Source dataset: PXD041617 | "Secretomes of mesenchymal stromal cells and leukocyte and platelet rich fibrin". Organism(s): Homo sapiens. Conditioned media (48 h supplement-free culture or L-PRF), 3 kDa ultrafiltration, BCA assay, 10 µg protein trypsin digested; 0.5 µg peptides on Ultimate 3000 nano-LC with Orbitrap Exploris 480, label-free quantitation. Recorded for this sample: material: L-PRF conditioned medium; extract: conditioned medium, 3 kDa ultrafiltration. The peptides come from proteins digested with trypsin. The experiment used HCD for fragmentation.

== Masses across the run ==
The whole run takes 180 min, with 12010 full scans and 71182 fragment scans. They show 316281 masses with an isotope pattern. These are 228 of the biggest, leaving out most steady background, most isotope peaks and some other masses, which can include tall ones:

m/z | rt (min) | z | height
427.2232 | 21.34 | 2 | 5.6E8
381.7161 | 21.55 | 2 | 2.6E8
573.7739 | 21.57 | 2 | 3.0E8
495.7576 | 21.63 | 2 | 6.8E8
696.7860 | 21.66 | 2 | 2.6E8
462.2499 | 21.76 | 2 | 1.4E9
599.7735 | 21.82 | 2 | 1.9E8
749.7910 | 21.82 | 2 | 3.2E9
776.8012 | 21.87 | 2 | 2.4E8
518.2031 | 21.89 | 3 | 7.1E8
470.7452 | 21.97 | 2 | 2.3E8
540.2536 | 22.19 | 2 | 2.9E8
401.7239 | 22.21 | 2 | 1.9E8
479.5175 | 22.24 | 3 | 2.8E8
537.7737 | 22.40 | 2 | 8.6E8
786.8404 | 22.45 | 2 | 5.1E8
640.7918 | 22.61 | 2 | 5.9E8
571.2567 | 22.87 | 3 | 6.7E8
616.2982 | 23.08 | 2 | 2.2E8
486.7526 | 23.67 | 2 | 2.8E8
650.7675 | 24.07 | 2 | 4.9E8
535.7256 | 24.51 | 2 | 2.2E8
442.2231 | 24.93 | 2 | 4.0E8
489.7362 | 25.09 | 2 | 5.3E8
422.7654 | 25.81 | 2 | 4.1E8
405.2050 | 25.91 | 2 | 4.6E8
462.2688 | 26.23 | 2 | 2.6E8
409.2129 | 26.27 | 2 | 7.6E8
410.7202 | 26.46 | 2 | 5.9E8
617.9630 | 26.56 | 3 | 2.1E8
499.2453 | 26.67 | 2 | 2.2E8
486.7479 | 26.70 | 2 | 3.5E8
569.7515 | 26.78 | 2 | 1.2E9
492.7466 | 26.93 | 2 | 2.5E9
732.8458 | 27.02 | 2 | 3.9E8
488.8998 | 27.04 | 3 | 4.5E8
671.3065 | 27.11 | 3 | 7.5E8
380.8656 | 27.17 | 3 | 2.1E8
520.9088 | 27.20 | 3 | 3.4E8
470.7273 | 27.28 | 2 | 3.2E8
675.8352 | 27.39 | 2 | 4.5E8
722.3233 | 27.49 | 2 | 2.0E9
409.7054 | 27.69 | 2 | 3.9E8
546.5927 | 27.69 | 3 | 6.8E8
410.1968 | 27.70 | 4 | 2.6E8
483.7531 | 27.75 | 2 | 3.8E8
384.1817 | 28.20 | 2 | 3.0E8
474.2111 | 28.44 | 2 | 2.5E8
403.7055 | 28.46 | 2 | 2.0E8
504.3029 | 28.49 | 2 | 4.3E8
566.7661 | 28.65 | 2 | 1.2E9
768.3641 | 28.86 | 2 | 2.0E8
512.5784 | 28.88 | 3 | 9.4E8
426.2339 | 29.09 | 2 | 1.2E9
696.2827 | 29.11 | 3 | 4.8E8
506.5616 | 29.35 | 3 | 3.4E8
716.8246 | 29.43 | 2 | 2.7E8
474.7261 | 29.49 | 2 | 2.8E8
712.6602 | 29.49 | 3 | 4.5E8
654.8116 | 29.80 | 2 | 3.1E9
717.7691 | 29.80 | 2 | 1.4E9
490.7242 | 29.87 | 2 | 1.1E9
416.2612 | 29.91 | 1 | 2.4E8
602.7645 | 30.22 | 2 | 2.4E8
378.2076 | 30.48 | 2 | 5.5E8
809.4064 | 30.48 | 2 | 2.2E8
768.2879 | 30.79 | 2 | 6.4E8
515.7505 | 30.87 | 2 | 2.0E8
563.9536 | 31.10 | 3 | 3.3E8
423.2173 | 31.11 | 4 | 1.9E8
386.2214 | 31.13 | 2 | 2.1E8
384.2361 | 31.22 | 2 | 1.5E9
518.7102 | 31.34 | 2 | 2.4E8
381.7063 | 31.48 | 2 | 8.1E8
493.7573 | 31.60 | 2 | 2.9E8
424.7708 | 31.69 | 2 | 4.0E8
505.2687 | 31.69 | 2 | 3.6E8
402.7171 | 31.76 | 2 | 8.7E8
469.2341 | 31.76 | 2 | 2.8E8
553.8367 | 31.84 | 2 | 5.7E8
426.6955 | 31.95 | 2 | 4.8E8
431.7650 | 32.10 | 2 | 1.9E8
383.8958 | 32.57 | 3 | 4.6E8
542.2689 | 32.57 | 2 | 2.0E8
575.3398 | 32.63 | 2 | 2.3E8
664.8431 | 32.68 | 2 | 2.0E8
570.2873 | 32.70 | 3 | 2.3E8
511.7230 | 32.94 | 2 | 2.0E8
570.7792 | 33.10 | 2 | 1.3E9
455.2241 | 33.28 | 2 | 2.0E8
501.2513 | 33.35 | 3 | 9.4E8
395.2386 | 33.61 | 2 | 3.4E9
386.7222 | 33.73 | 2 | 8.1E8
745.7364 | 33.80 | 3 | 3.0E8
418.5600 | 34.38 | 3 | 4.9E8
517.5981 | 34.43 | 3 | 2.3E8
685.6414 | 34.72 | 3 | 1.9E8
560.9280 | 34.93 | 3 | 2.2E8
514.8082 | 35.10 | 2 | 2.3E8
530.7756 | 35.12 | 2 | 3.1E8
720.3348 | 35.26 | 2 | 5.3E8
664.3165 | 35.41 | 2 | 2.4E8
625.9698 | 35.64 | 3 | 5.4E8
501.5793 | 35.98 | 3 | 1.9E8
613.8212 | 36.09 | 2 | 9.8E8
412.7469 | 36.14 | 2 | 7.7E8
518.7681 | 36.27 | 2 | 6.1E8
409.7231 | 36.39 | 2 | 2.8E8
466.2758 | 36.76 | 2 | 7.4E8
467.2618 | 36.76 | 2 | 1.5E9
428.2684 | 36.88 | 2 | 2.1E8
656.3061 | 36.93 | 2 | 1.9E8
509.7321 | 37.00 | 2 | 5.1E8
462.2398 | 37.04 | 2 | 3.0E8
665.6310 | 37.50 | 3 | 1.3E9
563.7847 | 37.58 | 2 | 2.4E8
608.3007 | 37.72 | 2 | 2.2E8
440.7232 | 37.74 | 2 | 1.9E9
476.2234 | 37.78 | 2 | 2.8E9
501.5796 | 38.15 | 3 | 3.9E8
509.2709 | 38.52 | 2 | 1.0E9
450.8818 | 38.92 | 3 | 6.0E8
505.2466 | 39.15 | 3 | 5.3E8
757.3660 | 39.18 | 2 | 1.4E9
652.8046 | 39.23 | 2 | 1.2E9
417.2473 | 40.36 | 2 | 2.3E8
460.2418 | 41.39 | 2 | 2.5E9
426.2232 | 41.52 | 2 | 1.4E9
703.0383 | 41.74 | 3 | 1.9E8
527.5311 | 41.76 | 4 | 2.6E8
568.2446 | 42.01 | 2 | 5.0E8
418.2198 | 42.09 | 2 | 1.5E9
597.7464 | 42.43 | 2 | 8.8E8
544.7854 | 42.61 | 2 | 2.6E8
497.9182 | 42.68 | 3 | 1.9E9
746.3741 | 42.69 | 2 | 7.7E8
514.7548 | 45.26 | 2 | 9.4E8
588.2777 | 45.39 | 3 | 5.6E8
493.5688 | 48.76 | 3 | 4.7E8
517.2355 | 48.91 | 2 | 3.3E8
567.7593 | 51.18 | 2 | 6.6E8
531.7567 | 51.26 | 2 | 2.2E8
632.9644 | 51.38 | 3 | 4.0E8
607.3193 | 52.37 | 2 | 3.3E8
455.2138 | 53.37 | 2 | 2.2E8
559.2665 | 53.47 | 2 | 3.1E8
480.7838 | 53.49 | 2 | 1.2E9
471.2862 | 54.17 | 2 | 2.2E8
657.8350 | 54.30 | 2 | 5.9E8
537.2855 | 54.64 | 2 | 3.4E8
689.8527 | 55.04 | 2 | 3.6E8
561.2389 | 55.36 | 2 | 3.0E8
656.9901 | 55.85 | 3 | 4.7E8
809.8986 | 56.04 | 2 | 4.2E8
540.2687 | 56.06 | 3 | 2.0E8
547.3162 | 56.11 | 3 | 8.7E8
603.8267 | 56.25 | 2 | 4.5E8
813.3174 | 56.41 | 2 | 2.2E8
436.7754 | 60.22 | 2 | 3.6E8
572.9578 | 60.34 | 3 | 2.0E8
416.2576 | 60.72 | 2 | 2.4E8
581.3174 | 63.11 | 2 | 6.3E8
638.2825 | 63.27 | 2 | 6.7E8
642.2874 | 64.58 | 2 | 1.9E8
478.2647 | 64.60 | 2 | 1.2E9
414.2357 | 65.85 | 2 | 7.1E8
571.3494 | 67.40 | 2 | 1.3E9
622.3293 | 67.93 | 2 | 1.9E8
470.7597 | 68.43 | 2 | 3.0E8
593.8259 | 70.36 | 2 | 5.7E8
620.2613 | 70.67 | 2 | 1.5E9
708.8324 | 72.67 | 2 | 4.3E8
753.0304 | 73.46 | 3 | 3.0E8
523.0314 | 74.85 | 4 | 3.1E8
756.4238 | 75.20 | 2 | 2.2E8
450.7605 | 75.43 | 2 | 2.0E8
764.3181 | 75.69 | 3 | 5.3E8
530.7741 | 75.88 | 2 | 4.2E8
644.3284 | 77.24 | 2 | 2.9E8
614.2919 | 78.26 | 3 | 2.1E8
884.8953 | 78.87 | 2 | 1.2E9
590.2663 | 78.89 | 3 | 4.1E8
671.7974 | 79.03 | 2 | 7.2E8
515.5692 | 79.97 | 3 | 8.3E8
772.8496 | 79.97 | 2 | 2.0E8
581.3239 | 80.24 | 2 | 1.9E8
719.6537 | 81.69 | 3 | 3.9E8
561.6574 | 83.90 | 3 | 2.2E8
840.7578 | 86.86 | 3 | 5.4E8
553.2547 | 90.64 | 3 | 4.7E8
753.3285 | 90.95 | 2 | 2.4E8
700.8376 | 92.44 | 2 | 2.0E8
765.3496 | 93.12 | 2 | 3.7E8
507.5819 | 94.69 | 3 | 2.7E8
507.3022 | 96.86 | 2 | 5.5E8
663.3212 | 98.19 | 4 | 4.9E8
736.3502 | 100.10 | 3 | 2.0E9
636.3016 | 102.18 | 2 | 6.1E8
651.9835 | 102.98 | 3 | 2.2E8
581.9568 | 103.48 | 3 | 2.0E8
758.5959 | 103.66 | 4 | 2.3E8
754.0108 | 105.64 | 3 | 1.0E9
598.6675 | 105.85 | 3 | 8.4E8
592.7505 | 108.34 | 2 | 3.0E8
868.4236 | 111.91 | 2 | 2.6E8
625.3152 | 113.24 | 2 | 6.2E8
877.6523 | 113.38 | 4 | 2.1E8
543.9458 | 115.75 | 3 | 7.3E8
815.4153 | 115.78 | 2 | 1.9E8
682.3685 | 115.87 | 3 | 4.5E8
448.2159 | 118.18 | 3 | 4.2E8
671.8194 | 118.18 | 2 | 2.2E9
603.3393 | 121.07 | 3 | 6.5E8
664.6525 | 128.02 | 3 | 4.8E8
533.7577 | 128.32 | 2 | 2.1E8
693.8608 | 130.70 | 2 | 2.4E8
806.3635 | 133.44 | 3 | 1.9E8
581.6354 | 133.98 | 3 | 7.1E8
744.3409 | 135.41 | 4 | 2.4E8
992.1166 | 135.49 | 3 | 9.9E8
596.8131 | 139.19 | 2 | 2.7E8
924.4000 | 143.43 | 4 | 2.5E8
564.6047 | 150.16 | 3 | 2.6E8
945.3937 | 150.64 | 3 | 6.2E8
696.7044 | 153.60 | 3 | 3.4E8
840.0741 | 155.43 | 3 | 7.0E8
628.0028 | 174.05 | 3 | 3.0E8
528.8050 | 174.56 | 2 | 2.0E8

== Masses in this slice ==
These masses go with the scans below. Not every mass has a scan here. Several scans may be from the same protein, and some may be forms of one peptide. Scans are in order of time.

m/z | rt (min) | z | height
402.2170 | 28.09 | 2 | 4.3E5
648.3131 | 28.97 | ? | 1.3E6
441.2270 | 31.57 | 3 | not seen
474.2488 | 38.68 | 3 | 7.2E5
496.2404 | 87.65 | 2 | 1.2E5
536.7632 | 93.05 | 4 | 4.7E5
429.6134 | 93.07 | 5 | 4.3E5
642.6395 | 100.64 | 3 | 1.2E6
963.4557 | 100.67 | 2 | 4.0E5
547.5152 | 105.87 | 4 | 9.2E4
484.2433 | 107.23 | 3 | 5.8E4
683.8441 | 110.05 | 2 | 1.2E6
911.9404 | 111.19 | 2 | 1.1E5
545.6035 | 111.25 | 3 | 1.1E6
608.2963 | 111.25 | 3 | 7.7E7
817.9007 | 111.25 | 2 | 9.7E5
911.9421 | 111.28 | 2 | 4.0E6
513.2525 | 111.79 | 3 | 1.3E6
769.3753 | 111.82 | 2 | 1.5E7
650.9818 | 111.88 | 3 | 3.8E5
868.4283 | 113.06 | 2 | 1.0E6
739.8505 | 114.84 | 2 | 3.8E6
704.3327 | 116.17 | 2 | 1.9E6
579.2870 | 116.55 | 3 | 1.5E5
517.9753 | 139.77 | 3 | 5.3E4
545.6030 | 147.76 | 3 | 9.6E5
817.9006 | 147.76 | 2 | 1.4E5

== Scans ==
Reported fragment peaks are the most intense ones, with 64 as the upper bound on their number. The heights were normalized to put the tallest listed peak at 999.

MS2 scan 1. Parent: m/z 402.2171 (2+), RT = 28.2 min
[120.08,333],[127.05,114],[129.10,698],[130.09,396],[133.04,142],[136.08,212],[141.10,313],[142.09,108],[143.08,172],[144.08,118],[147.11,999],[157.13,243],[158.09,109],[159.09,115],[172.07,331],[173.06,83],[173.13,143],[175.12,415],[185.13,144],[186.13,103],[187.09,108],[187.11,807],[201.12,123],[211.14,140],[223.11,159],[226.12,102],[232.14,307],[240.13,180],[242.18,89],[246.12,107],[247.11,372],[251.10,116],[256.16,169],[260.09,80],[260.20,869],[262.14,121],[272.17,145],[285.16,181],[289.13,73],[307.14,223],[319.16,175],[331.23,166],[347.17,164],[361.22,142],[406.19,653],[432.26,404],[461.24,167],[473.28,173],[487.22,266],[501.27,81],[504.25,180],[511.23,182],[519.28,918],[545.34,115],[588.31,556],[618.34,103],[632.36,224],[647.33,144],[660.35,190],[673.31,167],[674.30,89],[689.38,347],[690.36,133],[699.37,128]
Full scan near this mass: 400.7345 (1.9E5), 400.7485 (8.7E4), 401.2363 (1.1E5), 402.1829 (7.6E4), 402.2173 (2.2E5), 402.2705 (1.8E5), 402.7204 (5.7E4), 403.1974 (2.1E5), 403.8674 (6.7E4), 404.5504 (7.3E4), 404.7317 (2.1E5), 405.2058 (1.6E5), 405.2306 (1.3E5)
Peaks accounted for: 147.11 -> y1 +K | 262.14 -> y2 +D | 319.16 -> y3 +G | 406.19 -> y4 +S | 519.28 -> y5 +L | 632.36 -> y6 +L | 689.38 -> y7 +G | 172.07 -> b2 +NG | 285.16 -> b3 +L | 129.10 -> y1-H2O | 130.09 -> y1-NH3 | 501.27 -> y5-H2O | 144.08 -> a2 | 260.09 -> SGD internal
Top hit: NGLLSGDK
Assignment confidence: near certain

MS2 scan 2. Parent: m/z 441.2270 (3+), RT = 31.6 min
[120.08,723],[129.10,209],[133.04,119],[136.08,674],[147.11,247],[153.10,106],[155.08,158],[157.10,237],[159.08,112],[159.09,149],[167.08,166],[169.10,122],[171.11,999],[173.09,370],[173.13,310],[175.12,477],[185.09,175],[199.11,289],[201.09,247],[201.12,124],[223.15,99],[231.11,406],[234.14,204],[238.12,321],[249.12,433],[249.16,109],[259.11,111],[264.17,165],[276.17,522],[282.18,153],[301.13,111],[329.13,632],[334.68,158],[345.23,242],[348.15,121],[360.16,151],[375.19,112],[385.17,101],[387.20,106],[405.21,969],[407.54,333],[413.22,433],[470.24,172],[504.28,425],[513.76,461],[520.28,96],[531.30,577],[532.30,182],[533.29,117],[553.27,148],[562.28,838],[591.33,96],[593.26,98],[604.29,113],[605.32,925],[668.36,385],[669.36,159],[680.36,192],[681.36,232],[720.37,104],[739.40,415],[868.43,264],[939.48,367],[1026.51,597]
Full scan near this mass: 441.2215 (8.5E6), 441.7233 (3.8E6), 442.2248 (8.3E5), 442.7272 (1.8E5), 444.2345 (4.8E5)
Peaks accounted for: 175.12 -> y1 +R | 345.23 -> y3 +AV | 531.30 -> y4 +W | 668.36 -> y5 +H | 334.68 -> y5^2 | 739.40 -> y6 +A | 939.48 -> y8 +AE | 470.24 -> y8^2 | 1026.51 -> y9 +S | 513.76 -> y9^2 | 562.28 -> y10^2 +P | 375.19 -> y10^3 | 407.54 -> y11^3 +P | 199.11 -> b2 +TP | 171.11 -> a2 | 385.17 -> PSAE internal | 159.09 -> imm W
Top hit: TPPSAEAHWAVR
Assignment confidence: near certain

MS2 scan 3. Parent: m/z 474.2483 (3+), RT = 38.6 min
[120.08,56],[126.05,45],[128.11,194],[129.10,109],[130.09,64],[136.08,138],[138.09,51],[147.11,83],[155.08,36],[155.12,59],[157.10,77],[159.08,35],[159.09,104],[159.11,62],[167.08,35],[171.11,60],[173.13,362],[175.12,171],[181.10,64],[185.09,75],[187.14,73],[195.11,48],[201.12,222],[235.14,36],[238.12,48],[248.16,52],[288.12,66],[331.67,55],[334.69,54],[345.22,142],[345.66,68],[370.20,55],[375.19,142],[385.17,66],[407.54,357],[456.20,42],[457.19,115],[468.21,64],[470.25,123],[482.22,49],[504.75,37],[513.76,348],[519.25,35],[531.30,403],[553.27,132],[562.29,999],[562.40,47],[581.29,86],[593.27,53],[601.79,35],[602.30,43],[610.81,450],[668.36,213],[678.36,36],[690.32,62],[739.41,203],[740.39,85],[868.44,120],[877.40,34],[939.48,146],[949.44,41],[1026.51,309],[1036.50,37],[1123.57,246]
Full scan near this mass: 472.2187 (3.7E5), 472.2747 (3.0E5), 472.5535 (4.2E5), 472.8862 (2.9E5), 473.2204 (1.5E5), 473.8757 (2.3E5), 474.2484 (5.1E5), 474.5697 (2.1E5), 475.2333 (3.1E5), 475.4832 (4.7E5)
Compared with scan 2, this peptide measures about 99.06 Da heavier. Recurring here: that scan's y6, y8, y8^2, y9, y9^2, y10^2, y10^3 and y11^3.
Peaks accounted for: 175.12 -> y1 +R | 345.22 -> y3 +AV | 531.30 -> y4 +W | 668.36 -> y5 +H | 334.69 -> y5^2 | 739.41 -> y6 +A | 370.20 -> y6^2 | 868.44 -> y7 +E | 939.48 -> y8 +A | 470.25 -> y8^2 | 1026.51 -> y9 +S | 513.76 -> y9^2 | 1123.57 -> y10 +P | 562.29 -> y10^2 | 375.19 -> y10^3 | 610.81 -> y11^2 +P | 407.54 -> y11^3 | 201.12 -> b2 +VT | 504.75 -> y9-H2O^2 | 602.30 -> y11-NH3^2 | 173.13 -> a2 | 157.10 -> PS-CO internal | 159.08 -> SA internal | 167.08 -> PS-H2O internal | 171.11 -> AV internal | 185.09 -> PS internal | 195.11 -> PP internal | 288.12 -> SAE internal | 482.22 -> PPSAE internal | 553.27 -> PPSAEA internal | 593.27 -> PSAEAH internal | 159.09 -> imm W
Top hit: VTPPSAEAHWAVR
Assignment confidence: near certain

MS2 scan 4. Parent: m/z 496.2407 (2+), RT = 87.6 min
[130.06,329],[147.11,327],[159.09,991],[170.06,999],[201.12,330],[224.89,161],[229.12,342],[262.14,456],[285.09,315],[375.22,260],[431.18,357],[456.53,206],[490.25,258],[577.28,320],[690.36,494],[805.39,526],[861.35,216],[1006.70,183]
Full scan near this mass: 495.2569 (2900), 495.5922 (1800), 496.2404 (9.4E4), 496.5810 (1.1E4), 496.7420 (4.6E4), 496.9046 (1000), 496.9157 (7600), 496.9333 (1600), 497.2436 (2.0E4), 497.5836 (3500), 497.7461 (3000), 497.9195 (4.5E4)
Peaks accounted for: 147.11 -> y1 +K | 262.14 -> y2 +D | 375.22 -> y3 +I | 577.28 -> y5 +SD | 690.36 -> y6 +L | 805.39 -> y7 +D | 201.12 -> LS internal | 229.12 -> DL internal | 431.18 -> DLSD internal | 159.09 -> imm W
Top hit: WDLSDIDK
Assignment confidence: near certain

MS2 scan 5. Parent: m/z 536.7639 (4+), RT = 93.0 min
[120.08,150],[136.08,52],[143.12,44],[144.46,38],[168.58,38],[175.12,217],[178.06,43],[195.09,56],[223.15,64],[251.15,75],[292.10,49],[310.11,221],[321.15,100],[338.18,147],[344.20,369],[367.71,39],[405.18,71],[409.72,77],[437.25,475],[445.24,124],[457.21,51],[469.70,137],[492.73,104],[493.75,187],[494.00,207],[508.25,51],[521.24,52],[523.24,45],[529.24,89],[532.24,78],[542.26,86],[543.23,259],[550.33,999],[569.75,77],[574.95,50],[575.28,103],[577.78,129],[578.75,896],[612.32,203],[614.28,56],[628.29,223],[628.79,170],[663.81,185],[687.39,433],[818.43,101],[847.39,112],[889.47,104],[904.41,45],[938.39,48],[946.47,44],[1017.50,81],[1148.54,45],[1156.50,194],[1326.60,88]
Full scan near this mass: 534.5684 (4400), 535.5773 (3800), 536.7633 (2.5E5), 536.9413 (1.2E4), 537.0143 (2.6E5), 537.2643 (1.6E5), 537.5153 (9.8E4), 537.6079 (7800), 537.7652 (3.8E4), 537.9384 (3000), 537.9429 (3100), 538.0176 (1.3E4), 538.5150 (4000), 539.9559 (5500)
Peaks accounted for: 175.12 -> y1 +R | 338.18 -> y2 +Y | 437.25 -> y3 +V | 550.33 -> y4 +L | 687.39 -> y5 +H | 344.20 -> y5^2 | 818.43 -> y6 +M | 409.72 -> y6^2 | 889.47 -> y7 +A | 445.24 -> y7^2 | 612.32 -> y15^3 | 493.75 -> y16^4 +H | 310.11 -> b3 +DGH | 405.18 -> b7^2 | 938.39 -> b8 +E | 469.70 -> b8^2 | 543.23 -> b9^2 +F | 1156.50 -> b10 +A | 578.75 -> b10^2 | 628.29 -> b11^2 +V | 1326.60 -> b12 +A | 663.81 -> b12^2 | 532.24 -> b14^3 +MH | 321.15 -> y2-NH3 | 292.10 -> b3-H2O | 569.75 -> b10-H2O^2 | 195.09 -> GH internal | 223.15 -> HL-CO internal | 251.15 -> HL internal | 120.08 -> imm F | 136.08 -> imm Y | 494.00 -> y16^4 isotope
Top hit: DGHLDRDEFAVAMHLVYR
Assignment confidence: near certain

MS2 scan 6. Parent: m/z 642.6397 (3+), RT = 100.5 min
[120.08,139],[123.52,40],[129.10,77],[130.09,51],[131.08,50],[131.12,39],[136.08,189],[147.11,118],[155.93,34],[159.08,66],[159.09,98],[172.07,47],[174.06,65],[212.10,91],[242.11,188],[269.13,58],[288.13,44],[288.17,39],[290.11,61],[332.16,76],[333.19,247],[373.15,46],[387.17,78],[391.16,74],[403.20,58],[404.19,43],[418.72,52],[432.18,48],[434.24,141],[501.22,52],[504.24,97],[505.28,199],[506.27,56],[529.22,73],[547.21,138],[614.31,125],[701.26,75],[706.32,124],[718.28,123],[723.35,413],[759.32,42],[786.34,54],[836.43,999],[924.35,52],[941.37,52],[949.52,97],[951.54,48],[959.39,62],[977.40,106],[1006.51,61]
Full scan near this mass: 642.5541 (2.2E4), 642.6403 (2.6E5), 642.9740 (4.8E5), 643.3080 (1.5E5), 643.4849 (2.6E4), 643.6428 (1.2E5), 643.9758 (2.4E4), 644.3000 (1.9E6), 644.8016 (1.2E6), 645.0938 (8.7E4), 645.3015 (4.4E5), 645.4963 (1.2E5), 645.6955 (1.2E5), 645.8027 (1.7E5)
Peaks accounted for: 147.11 -> y1 +K | 333.19 -> y2 +W | 434.24 -> y3 +T | 505.28 -> y4 +A | 723.35 -> y5 +W[Dioxidation] | 836.43 -> y6 +I | 418.72 -> y6^2 | 949.52 -> y7 +I | 159.08 -> b2 +AS | 977.40 -> b10 | 129.10 -> y1-H2O | 130.09 -> y1-NH3 | 706.32 -> y5-NH3 | 242.11 -> b3-H2O | 959.39 -> b10-H2O | 131.08 -> a2 | 172.07 -> NG internal | 212.10 -> PN internal | 269.13 -> PNG internal | 288.13 -> TW internal | 290.11 -> W[Dioxidation]A internal | 332.16 -> IW[Dioxidation] internal | 403.20 -> IW[Dioxidation]A internal | 504.24 -> IW[Dioxidation]AT internal | 547.21 -> PNGYD internal | 136.08 -> imm Y | 159.09 -> imm W
Top hit: ASTPNGYDNGIIW[Dioxidation]ATWK
Assignment confidence: very likely

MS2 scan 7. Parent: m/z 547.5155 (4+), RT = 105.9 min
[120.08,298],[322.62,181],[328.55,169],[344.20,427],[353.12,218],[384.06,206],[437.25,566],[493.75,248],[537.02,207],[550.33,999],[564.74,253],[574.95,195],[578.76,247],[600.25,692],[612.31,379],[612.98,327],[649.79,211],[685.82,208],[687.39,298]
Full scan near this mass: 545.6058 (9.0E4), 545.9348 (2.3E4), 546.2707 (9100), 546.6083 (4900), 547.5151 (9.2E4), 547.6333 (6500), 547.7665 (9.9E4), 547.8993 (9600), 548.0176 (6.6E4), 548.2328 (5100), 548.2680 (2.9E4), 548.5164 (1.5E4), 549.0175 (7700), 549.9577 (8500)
Peaks accounted for: 437.25 -> y3 +VYR | 550.33 -> y4 +L | 687.39 -> y5 +H | 344.20 -> y5^2 | 612.31 -> y15^3 | 493.75 -> y16^4 +H | 353.12 -> b3 +[Carbamyl]-DGH | 564.74 -> b9^2 | 600.25 -> b10^2 +A | 649.79 -> b11^2 +V | 120.08 -> imm F
Top hit: [Carbamyl]-DGHLDRDEFAVAMHLVYR
Assignment confidence: long shot

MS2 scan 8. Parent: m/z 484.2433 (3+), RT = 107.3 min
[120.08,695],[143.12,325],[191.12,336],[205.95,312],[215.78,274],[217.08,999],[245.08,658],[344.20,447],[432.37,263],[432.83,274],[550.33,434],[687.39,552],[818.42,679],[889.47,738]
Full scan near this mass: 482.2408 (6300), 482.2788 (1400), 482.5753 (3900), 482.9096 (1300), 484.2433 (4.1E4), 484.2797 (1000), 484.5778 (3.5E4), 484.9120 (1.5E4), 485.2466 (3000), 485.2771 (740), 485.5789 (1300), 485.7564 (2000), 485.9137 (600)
Compared with scan 5, this peptide measures about 693.32 Da lighter. Shared peaks include scan 5's y4, y5, y5^2, y6 and y7. Shifted by that mass: scan 5's b8 to 245.08 (b2 here).
Peaks accounted for: 550.33 -> y4 | 687.39 -> y5 +H | 344.20 -> y5^2 | 818.42 -> y6 +M | 889.47 -> y7 +A | 245.08 -> b2 +DE | 217.08 -> a2 | 120.08 -> imm F
Top hit: DEFAVAMHLVYR
Assignment confidence: very likely

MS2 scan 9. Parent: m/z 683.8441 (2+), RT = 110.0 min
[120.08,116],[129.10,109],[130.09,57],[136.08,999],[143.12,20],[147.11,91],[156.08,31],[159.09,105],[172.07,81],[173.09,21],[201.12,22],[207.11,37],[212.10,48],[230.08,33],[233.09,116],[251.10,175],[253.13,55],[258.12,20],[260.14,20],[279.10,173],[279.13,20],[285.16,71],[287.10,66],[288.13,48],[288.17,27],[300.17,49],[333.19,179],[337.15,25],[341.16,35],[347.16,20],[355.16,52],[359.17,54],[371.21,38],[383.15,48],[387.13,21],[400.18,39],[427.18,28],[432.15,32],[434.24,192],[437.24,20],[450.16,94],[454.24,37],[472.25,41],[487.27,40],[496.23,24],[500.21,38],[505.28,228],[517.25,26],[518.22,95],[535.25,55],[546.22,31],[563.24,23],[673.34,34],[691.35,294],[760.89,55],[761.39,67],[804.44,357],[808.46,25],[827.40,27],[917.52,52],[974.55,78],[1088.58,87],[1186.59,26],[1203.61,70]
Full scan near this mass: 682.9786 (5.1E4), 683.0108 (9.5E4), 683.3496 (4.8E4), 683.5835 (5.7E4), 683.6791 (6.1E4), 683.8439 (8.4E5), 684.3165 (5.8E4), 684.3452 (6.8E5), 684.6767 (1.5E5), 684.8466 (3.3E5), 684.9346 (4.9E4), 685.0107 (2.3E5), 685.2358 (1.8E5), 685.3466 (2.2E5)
Compared with scan 6, this peptide measures about 559.22 Da lighter. Shared peaks include that scan's y1, y2, y3 and y4.
Peaks accounted for: 147.11 -> y1 +K | 333.19 -> y2 +W | 434.24 -> y3 +T | 505.28 -> y4 +A | 691.35 -> y5 +W | 804.44 -> y6 +I | 917.52 -> y7 +I | 974.55 -> y8 +G | 1088.58 -> y9 +N | 1203.61 -> y10 +D | 279.10 -> b2 +YD | 450.16 -> b4 +NG | 563.24 -> b5 +I | 129.10 -> y1-H2O | 130.09 -> y1-NH3 | 487.27 -> y4-H2O | 673.34 -> y5-H2O | 1186.59 -> y10-NH3 | 432.15 -> b4-H2O | 546.22 -> b5-NH3 | 251.10 -> a2 | 535.25 -> a5 | 172.07 -> NG internal | 173.09 -> AT internal | 230.08 -> DN internal | 258.12 -> WA internal | 260.14 -> TW-CO internal | 285.16 -> NGI internal | 287.10 -> DNG internal | 288.13 -> TW internal | 300.17 -> IW internal | 341.16 -> WAT-H2O internal | 359.17 -> WAT internal | 371.21 -> IWA internal | 400.18 -> DNGI internal | 472.25 -> IWAT internal | 136.08 -> imm Y | 159.09 -> imm W
Top hit: YDNGIIWATWK
Assignment confidence: near certain

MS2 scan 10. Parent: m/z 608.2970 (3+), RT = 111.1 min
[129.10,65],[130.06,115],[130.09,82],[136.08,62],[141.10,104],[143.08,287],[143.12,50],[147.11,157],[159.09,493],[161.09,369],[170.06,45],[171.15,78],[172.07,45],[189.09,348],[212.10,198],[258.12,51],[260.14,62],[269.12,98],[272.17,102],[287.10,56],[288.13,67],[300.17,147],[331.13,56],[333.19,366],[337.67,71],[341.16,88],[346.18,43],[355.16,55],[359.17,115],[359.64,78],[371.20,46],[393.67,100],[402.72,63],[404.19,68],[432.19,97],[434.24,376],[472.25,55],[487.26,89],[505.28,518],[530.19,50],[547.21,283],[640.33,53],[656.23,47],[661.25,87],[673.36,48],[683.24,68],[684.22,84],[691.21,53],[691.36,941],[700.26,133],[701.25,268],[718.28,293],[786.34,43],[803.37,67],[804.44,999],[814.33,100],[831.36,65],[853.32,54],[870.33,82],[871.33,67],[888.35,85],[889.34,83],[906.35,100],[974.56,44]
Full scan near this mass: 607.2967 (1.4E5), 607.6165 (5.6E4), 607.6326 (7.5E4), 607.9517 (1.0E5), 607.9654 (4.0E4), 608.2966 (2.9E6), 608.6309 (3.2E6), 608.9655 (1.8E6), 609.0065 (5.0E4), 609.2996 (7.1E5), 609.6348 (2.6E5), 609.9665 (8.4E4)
Against scan 9, the neutral mass is about 456.20 Da heavier. Shared peaks include scan 9's y1, y2, y3, y4, y5 and y6. Moved by the same mass: that scan's b4 to 906.35 (b9 here).
Peaks accounted for: 147.11 -> y1 +K | 333.19 -> y2 +W | 434.24 -> y3 +T | 505.28 -> y4 +A | 691.36 -> y5 +W | 346.18 -> y5^2 | 804.44 -> y6 +I | 402.72 -> y6^2 | 189.09 -> b2 +ST | 906.35 -> b9 | 129.10 -> y1-H2O | 130.09 -> y1-NH3 | 487.26 -> y4-H2O | 337.67 -> y5-NH3^2 | 888.35 -> b9-H2O | 889.34 -> b9-NH3 | 161.09 -> a2 | 172.07 -> NG internal | 212.10 -> PN internal | 258.12 -> WA internal | 260.14 -> TW-CO internal | 269.12 -> PNG internal | 272.17 -> IW-CO internal | 287.10 -> DNG internal | 288.13 -> TW internal | 300.17 -> IW internal | 341.16 -> WAT-H2O internal | 359.17 -> WAT internal | 432.19 -> PNGY internal | 472.25 -> IWAT internal | 547.21 -> PNGYD internal | 661.25 -> PNGYDN internal | 136.08 -> imm Y | 159.09 -> imm W
Top hit: STPNGYDNGIIWATWK
Assignment confidence: near certain

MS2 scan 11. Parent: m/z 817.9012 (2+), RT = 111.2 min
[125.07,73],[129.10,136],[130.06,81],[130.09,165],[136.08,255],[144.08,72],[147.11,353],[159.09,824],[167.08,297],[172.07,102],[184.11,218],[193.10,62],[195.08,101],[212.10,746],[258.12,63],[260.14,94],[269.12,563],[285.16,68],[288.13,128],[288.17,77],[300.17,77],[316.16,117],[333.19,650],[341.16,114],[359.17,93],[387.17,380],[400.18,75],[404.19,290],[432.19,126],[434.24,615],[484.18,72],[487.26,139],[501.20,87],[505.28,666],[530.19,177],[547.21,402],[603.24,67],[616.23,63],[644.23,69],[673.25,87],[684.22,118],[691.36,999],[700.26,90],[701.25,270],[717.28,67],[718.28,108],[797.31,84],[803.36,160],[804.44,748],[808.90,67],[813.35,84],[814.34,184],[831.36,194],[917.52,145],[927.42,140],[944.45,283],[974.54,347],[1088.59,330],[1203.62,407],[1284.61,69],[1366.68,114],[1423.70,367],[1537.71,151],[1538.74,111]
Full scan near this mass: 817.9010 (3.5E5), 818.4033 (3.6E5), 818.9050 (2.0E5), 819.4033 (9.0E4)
Against scan 10, the neutral mass is about 188.08 Da lighter. The two peak together, so the shorter may have broken off the longer in the ion source. The peaks in common include scan 10's y1, y2, y3, y4, y5 and y6. Moved by the same mass: that scan's b9 to 718.28 (b7 here).
Peaks accounted for: 147.11 -> y1 +K | 333.19 -> y2 +W | 434.24 -> y3 +T | 505.28 -> y4 +A | 691.36 -> y5 +W | 804.44 -> y6 +I | 917.52 -> y7 +I | 974.54 -> y8 +G | 1088.59 -> y9 +N | 1203.62 -> y10 +D | 1366.68 -> y11 +Y | 1423.70 -> y12 +G | 212.10 -> b2 +PN | 269.12 -> b3 +G | 432.19 -> b4 +Y | 547.21 -> b5 +D | 718.28 -> b7 +NG | 831.36 -> b8 +I | 944.45 -> b9 +I | 129.10 -> y1-H2O | 130.09 -> y1-NH3 | 316.16 -> y2-NH3 | 487.26 -> y4-H2O | 195.08 -> b2-NH3 | 530.19 -> b5-NH3 | 644.23 -> b6-NH3 | 701.25 -> b7-NH3 | 813.35 -> b8-H2O | 814.34 -> b8-NH3 | 927.42 -> b9-NH3 | 1284.61 -> b12-H2O | 184.11 -> a2 | 404.19 -> a4 | 808.90 -> parent-H2O^2 | 144.08 -> NG-CO internal | 172.07 -> NG internal | 258.12 -> WA internal | 260.14 -> TW-CO internal | 285.16 -> NGI internal | 288.13 -> TW internal | 300.17 -> IW internal | 341.16 -> WAT-H2O internal | 359.17 -> WAT internal | 400.18 -> DNGI internal | 136.08 -> imm Y | 159.09 -> imm W
Top hit: PNGYDNGIIWATWK
Assignment confidence: near certain

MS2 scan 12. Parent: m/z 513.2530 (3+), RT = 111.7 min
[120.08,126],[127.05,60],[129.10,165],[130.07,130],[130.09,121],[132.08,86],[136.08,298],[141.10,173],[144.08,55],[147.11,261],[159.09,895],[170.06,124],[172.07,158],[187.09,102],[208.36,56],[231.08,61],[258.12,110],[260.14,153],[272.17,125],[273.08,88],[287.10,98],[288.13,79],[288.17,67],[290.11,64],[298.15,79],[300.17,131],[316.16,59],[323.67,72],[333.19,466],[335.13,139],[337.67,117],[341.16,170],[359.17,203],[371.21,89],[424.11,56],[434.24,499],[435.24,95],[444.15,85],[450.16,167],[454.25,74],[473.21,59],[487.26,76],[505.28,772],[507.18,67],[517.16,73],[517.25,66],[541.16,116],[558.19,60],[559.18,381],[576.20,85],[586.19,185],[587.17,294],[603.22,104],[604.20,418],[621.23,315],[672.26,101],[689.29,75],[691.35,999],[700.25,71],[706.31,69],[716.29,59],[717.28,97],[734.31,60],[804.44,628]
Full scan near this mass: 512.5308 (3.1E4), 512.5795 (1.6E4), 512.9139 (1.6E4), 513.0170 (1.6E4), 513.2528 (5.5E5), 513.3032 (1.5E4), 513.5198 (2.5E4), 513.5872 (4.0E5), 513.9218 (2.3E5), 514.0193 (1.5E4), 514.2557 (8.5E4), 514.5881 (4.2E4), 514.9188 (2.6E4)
Against scan 11, the neutral mass is about 97.05 Da lighter. Shared peaks include scan 11's y1, y2, y3, y4, y5 and y6. Moved by the same mass: that scan's b3 to 172.07 (b2 here), b4 to 335.13 (b3 here), b5 to 450.16 (b4 here), b7 to 621.23 (b6 here), b8 to 734.31 (b7 here).
Peaks accounted for: 147.11 -> y1 +K | 333.19 -> y2 +W | 434.24 -> y3 +T | 505.28 -> y4 +A | 691.35 -> y5 +W | 804.44 -> y6 +I | 172.07 -> b2 +NG | 335.13 -> b3 +Y | 450.16 -> b4 +D | 621.23 -> b6 +NG | 734.31 -> b7 +I | 129.10 -> y1-H2O | 130.09 -> y1-NH3 | 316.16 -> y2-NH3 | 487.26 -> y4-H2O | 337.67 -> y5-NH3^2 | 604.20 -> b6-NH3 | 716.29 -> b7-H2O | 717.28 -> b7-NH3 | 144.08 -> a2 | 706.31 -> a7 | 258.12 -> WA internal | 260.14 -> TW-CO internal | 272.17 -> IW-CO internal | 287.10 -> DNG internal | 288.13 -> TW internal | 300.17 -> IW internal | 341.16 -> WAT-H2O internal | 359.17 -> WAT internal | 371.21 -> IWA internal | 136.08 -> imm Y | 159.09 -> imm W
Top hit: NGYDNGIIWATWK
Assignment confidence: near certain

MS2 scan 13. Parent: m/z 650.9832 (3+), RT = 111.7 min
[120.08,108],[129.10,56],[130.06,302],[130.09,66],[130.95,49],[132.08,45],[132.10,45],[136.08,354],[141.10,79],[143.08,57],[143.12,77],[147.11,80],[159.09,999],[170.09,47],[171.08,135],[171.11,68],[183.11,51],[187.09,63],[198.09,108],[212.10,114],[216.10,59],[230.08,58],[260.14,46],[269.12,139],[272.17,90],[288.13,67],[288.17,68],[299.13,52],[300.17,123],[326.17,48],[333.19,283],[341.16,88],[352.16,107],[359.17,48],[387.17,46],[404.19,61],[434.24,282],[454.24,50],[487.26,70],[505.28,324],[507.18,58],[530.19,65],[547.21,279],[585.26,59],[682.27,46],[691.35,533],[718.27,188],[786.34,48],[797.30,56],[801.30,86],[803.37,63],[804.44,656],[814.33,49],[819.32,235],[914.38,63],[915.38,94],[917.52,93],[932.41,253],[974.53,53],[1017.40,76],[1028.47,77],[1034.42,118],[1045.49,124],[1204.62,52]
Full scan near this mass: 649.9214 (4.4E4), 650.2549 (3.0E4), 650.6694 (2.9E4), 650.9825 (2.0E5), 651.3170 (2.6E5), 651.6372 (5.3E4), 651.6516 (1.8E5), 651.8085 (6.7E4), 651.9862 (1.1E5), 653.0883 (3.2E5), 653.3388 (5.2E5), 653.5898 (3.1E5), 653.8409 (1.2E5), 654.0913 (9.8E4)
Against scan 6, this peptide measures about 25.03 Da heavier. Recurring here: that scan's y1, y2, y3 and y4. Moved by the same mass: scan 6's y7 to 974.53 (y8 here).
Peaks accounted for: 147.11 -> y1 +K | 333.19 -> y2 +W | 434.24 -> y3 +T | 505.28 -> y4 +A | 691.35 -> y5 +W | 804.44 -> y6 +I | 917.52 -> y7 +I | 974.53 -> y8 +G | 216.10 -> b2 +[Carbamidomethyl]-AS | 585.26 -> b6 | 1034.42 -> b10 | 129.10 -> y1-H2O | 130.09 -> y1-NH3 | 487.26 -> y4-H2O | 198.09 -> b2-H2O | 299.13 -> b3-H2O | 1017.40 -> b10-NH3 | 143.12 -> GI-CO internal | 171.11 -> GI internal | 212.10 -> PN internal | 230.08 -> DN internal | 260.14 -> TW-CO internal | 269.12 -> PNG internal | 272.17 -> IW-CO internal | 288.13 -> TW internal | 300.17 -> IW internal | 547.21 -> PNGYD internal | 136.08 -> imm Y | 159.09 -> imm W
Top hit: [Carbamidomethyl]-ASTPNGYDNGIIWATWK
Assignment confidence: likely

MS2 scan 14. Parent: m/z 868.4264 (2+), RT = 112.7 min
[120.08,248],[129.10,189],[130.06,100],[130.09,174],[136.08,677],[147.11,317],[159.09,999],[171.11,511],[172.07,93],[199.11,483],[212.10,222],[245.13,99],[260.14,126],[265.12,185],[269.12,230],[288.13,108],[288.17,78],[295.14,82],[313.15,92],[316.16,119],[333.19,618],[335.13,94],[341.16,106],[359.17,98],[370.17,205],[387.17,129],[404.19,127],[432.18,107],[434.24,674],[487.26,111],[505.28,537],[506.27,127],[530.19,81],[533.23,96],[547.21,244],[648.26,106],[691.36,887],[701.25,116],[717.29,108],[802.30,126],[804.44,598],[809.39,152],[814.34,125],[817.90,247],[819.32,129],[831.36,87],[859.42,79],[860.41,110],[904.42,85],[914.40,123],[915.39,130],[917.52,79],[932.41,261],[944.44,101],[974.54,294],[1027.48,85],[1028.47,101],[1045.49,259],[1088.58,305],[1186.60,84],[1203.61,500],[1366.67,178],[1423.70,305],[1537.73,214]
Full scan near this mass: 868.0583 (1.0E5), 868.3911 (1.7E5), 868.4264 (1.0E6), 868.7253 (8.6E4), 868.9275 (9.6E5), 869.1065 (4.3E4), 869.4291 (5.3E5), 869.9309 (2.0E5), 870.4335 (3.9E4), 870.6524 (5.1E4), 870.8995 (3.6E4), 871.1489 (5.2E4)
Against scan 10, this peptide measures about 87.03 Da lighter. Shared peaks include scan 10's y1, y2, y3, y4, y5 and y6. Moved by the same mass: scan 10's b9 to 819.32 (b8 here).
Peaks accounted for: 147.11 -> y1 +K | 333.19 -> y2 +W | 434.24 -> y3 +T | 505.28 -> y4 +A | 691.36 -> y5 +W | 804.44 -> y6 +I | 917.52 -> y7 +I | 974.54 -> y8 +G | 1088.58 -> y9 +N | 1203.61 -> y10 +D | 1366.67 -> y11 +Y | 1423.70 -> y12 +G | 1537.73 -> y13 +N | 817.90 -> y14^2 +P | 199.11 -> b2 +TP | 313.15 -> b3 +N | 370.17 -> b4 +G | 533.23 -> b5 +Y | 648.26 -> b6 +D | 819.32 -> b8 +NG | 932.41 -> b9 +I | 1045.49 -> b10 +I | 129.10 -> y1-H2O | 130.09 -> y1-NH3 | 316.16 -> y2-NH3 | 487.26 -> y4-H2O | 1186.60 -> y10-NH3 | 809.39 -> y14-NH3^2 | 295.14 -> b3-H2O | 802.30 -> b8-NH3 | 914.40 -> b9-H2O | 915.39 -> b9-NH3 | 1027.48 -> b10-H2O | 1028.47 -> b10-NH3 | 171.11 -> a2 | 904.42 -> a9 | 859.42 -> parent-H2O^2 | 172.07 -> NG internal | 212.10 -> PN internal | 260.14 -> TW-CO internal | 269.12 -> PNG internal | 288.13 -> TW internal | 335.13 -> NGY internal | 341.16 -> WAT-H2O internal | 359.17 -> WAT internal | 432.18 -> PNGY internal | 547.21 -> PNGYD internal | 136.08 -> imm Y | 159.09 -> imm W
Top hit: TPNGYDNGIIWATWK
Assignment confidence: near certain

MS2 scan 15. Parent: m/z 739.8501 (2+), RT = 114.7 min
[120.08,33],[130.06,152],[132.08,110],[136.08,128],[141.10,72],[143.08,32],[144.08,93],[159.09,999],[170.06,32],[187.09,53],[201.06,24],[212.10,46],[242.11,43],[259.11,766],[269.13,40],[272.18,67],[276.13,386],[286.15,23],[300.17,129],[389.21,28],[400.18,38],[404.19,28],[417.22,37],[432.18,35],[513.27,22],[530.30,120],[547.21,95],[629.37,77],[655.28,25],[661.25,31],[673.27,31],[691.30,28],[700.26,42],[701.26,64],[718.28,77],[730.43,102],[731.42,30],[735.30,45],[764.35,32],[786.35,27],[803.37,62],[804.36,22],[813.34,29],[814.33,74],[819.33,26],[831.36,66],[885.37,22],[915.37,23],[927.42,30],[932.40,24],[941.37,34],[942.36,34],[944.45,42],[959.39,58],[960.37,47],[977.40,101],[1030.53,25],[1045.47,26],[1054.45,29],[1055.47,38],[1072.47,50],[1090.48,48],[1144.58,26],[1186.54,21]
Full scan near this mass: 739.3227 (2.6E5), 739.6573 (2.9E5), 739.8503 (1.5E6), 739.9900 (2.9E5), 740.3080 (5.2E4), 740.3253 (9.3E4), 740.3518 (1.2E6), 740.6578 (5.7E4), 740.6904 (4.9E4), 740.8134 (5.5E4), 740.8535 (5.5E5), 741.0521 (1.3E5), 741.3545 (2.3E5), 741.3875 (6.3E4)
Relative to scan 6, the neutral mass is about 447.21 Da lighter. Recurring here: that scan's b10. Moved by the same mass: scan 6's y5 to 276.13 (y2 here), y6 to 389.21 (y3 here).
Peaks accounted for: 276.13 -> y2 +WA | 389.21 -> y3 +I | 691.30 -> b7 | 977.40 -> b10 +DNG | 1090.48 -> b11 +I | 242.11 -> b3-H2O | 959.39 -> b10-H2O | 960.37 -> b10-NH3 | 1072.47 -> b11-H2O | 1186.54 -> b12-NH3 | 269.13 -> PNG internal | 400.18 -> STPN internal | 432.18 -> PNGY internal | 547.21 -> PNGYD internal | 136.08 -> imm Y | 159.09 -> imm W
Top hit: ASTPNGYDNGIIWA
Assignment confidence: likely

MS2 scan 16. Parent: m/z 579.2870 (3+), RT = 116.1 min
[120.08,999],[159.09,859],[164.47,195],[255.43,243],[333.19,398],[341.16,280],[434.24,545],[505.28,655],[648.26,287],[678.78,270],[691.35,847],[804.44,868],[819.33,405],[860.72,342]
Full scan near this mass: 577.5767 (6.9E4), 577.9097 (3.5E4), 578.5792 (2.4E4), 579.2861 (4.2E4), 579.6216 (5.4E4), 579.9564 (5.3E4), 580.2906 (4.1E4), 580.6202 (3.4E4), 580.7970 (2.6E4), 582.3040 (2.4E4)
Same neutral mass as scan 14, in a different charge state, but 3 min later. Recurring here: scan 14's b6, b8, y2, y3, y4, y5 and y6.
Peaks accounted for: 333.19 -> y2 +WK | 434.24 -> y3 +T | 505.28 -> y4 +A | 691.35 -> y5 +W | 804.44 -> y6 +I | 648.26 -> b6 | 819.33 -> b8 +NG | 159.09 -> imm W
Top hit: TPNGYDNGIIWATWK
Assignment confidence: near certain

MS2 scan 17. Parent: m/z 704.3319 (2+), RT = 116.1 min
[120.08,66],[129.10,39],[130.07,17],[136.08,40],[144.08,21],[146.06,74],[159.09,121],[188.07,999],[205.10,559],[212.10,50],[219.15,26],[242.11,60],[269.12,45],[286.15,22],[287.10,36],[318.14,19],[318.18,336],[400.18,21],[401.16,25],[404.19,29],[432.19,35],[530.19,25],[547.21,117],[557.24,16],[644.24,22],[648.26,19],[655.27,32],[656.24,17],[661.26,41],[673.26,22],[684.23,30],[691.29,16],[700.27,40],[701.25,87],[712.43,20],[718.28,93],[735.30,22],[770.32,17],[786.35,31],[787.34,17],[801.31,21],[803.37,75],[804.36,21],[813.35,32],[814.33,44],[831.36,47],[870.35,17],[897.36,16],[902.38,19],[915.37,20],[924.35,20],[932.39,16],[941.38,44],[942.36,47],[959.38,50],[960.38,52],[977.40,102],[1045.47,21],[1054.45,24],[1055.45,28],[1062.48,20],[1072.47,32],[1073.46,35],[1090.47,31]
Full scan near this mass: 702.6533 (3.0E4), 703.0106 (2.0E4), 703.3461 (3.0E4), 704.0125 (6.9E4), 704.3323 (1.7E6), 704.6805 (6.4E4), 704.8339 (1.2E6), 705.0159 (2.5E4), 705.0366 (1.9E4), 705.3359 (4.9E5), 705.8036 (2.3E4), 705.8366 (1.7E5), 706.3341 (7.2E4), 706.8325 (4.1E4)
Relative to scan 6, this peptide measures about 518.25 Da lighter. Shared peaks include scan 6's b10. Moved by the same mass: scan 6's y5 to 205.10 (y1 here), y6 to 318.18 (y2 here).
Peaks accounted for: 205.10 -> y1 +W | 318.18 -> y2 +I | 691.29 -> b7 | 977.40 -> b10 +DNG | 1090.47 -> b11 +I | 242.11 -> b3-H2O | 959.38 -> b10-H2O | 1072.47 -> b11-H2O | 1073.46 -> b11-NH3 | 269.12 -> PNG internal | 287.10 -> DNG internal | 400.18 -> STPN internal | 432.19 -> PNGY internal | 547.21 -> PNGYD internal | 661.26 -> PNGYDN internal | 136.08 -> imm Y | 159.09 -> imm W | 960.38 -> b10-H2O isotope
Top hit: ASTPNGYDNGIIW
Assignment confidence: likely

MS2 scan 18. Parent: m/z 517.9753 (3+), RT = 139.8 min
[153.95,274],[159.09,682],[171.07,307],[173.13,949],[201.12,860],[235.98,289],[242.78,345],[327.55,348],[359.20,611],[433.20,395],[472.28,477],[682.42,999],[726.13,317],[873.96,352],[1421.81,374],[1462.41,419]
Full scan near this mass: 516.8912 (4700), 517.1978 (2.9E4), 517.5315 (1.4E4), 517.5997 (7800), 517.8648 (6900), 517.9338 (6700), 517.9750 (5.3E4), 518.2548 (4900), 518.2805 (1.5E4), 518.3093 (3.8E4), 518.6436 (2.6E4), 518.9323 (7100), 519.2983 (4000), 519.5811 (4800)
Peaks accounted for: 359.20 -> y3 +PSR | 472.28 -> y4 +L | 682.42 -> y6 +PL | 201.12 -> b2 +SL | 173.13 -> a2
Top hit: SLLLDLSQPLLPSR
Assignment confidence: very likely

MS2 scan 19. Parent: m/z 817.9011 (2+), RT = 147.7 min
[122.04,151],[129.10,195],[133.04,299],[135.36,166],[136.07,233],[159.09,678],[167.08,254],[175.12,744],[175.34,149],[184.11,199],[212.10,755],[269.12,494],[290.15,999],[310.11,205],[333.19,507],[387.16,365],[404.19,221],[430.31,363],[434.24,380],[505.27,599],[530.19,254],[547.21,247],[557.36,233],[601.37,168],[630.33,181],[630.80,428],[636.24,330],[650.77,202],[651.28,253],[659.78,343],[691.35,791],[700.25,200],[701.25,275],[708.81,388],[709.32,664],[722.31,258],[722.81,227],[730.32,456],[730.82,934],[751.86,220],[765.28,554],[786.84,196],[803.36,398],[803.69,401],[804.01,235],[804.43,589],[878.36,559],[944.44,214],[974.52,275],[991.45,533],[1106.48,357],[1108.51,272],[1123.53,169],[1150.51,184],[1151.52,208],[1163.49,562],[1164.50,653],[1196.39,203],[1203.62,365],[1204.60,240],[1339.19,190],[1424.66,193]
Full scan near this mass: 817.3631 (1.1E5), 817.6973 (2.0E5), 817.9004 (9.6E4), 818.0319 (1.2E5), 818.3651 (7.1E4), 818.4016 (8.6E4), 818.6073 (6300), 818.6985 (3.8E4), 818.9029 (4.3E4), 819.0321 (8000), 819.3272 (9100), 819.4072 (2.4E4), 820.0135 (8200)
The same precursor as scan 11, but 37 min later. Shared peaks include scan 11's b5, b9, y2, y3, y4, y5, y6 and y10.
Peaks accounted for: 333.19 -> y2 +WK | 434.24 -> y3 +T | 505.27 -> y4 +A | 691.35 -> y5 +W | 804.43 -> y6 +I | 1203.62 -> y10 | 212.10 -> b2 +PN | 269.12 -> b3 +G | 547.21 -> b5 +YD | 944.44 -> b9 | 129.10 -> y1-H2O | 530.19 -> b5-NH3 | 701.25 -> b7-NH3 | 184.11 -> a2 | 136.07 -> imm Y | 159.09 -> imm W
Top hit: PNGYDNGIIWATWK
Assignment confidence: near certain

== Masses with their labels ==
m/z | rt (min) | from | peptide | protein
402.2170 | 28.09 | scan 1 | NGLLSGDK | EPS15L1
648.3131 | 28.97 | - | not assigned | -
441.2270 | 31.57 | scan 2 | TPPSAEAHWAVR | EPS15L1
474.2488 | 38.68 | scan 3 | VTPPSAEAHWAVR | EPS15L1
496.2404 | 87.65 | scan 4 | WDLSDIDK | EPS15L1
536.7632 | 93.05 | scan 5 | DGHLDRDEFAVAMHLVYR | EPS15L1
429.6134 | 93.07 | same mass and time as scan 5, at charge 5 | DGHLDRDEFAVAMHLVYR | EPS15L1
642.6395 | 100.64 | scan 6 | ASTPNGYDNGIIW[Dioxidation]ATWK | FGG
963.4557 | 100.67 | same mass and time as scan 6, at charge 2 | ASTPNGYDNGIIW[Dioxidation]ATWK | FGG
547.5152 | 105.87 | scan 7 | [Carbamyl]-DGHLDRDEFAVAMHLVYR (only a guess) | EPS15L1, if the peptide is right
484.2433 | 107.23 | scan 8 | DEFAVAMHLVYR | EPS15L1
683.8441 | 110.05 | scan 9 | YDNGIIWATWK | FGG
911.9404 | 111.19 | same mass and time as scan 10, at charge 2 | STPNGYDNGIIWATWK | FGG
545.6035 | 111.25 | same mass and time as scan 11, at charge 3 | PNGYDNGIIWATWK | FGG
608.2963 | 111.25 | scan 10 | STPNGYDNGIIWATWK | FGG
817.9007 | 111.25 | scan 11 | PNGYDNGIIWATWK | FGG
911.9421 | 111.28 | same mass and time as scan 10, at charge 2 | STPNGYDNGIIWATWK | FGG
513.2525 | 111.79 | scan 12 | NGYDNGIIWATWK | FGG
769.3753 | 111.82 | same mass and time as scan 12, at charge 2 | NGYDNGIIWATWK | FGG
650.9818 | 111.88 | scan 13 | [Carbamidomethyl]-ASTPNGYDNGIIWATWK (uncertain) | FGG, if the peptide is right
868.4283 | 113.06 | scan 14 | TPNGYDNGIIWATWK | FGG
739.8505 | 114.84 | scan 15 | ASTPNGYDNGIIWA (uncertain) | FGG, if the peptide is right
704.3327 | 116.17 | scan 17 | ASTPNGYDNGIIW (uncertain) | FGG, if the peptide is right
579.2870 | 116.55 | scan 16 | TPNGYDNGIIWATWK | FGG
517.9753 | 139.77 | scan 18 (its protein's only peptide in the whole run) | SLLLDLSQPLLPSR | CD93 (rests on one peptide)
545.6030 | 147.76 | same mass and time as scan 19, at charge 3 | PNGYDNGIIWATWK | FGG
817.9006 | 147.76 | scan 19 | PNGYDNGIIWATWK | FGG

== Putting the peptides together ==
- Scans 1, 2, 3, 4, 5 and 8: 6 peptides of Epidermal growth factor receptor substrate 15-like 1 (EPS15L1, Q9UBC2). These scans cover residues 112-124, 142-149 and 168-193 of its 864 residues. Scan 7 may belong here too.
- Scans 6, 9, 10, 11, 12, 14, 16 and 19: 6 peptides of Fibrinogen gamma chain (FGG, P02679). These scans cover residues 383-399 of its 453 residues. Scans 13, 15 and 17 may belong here too.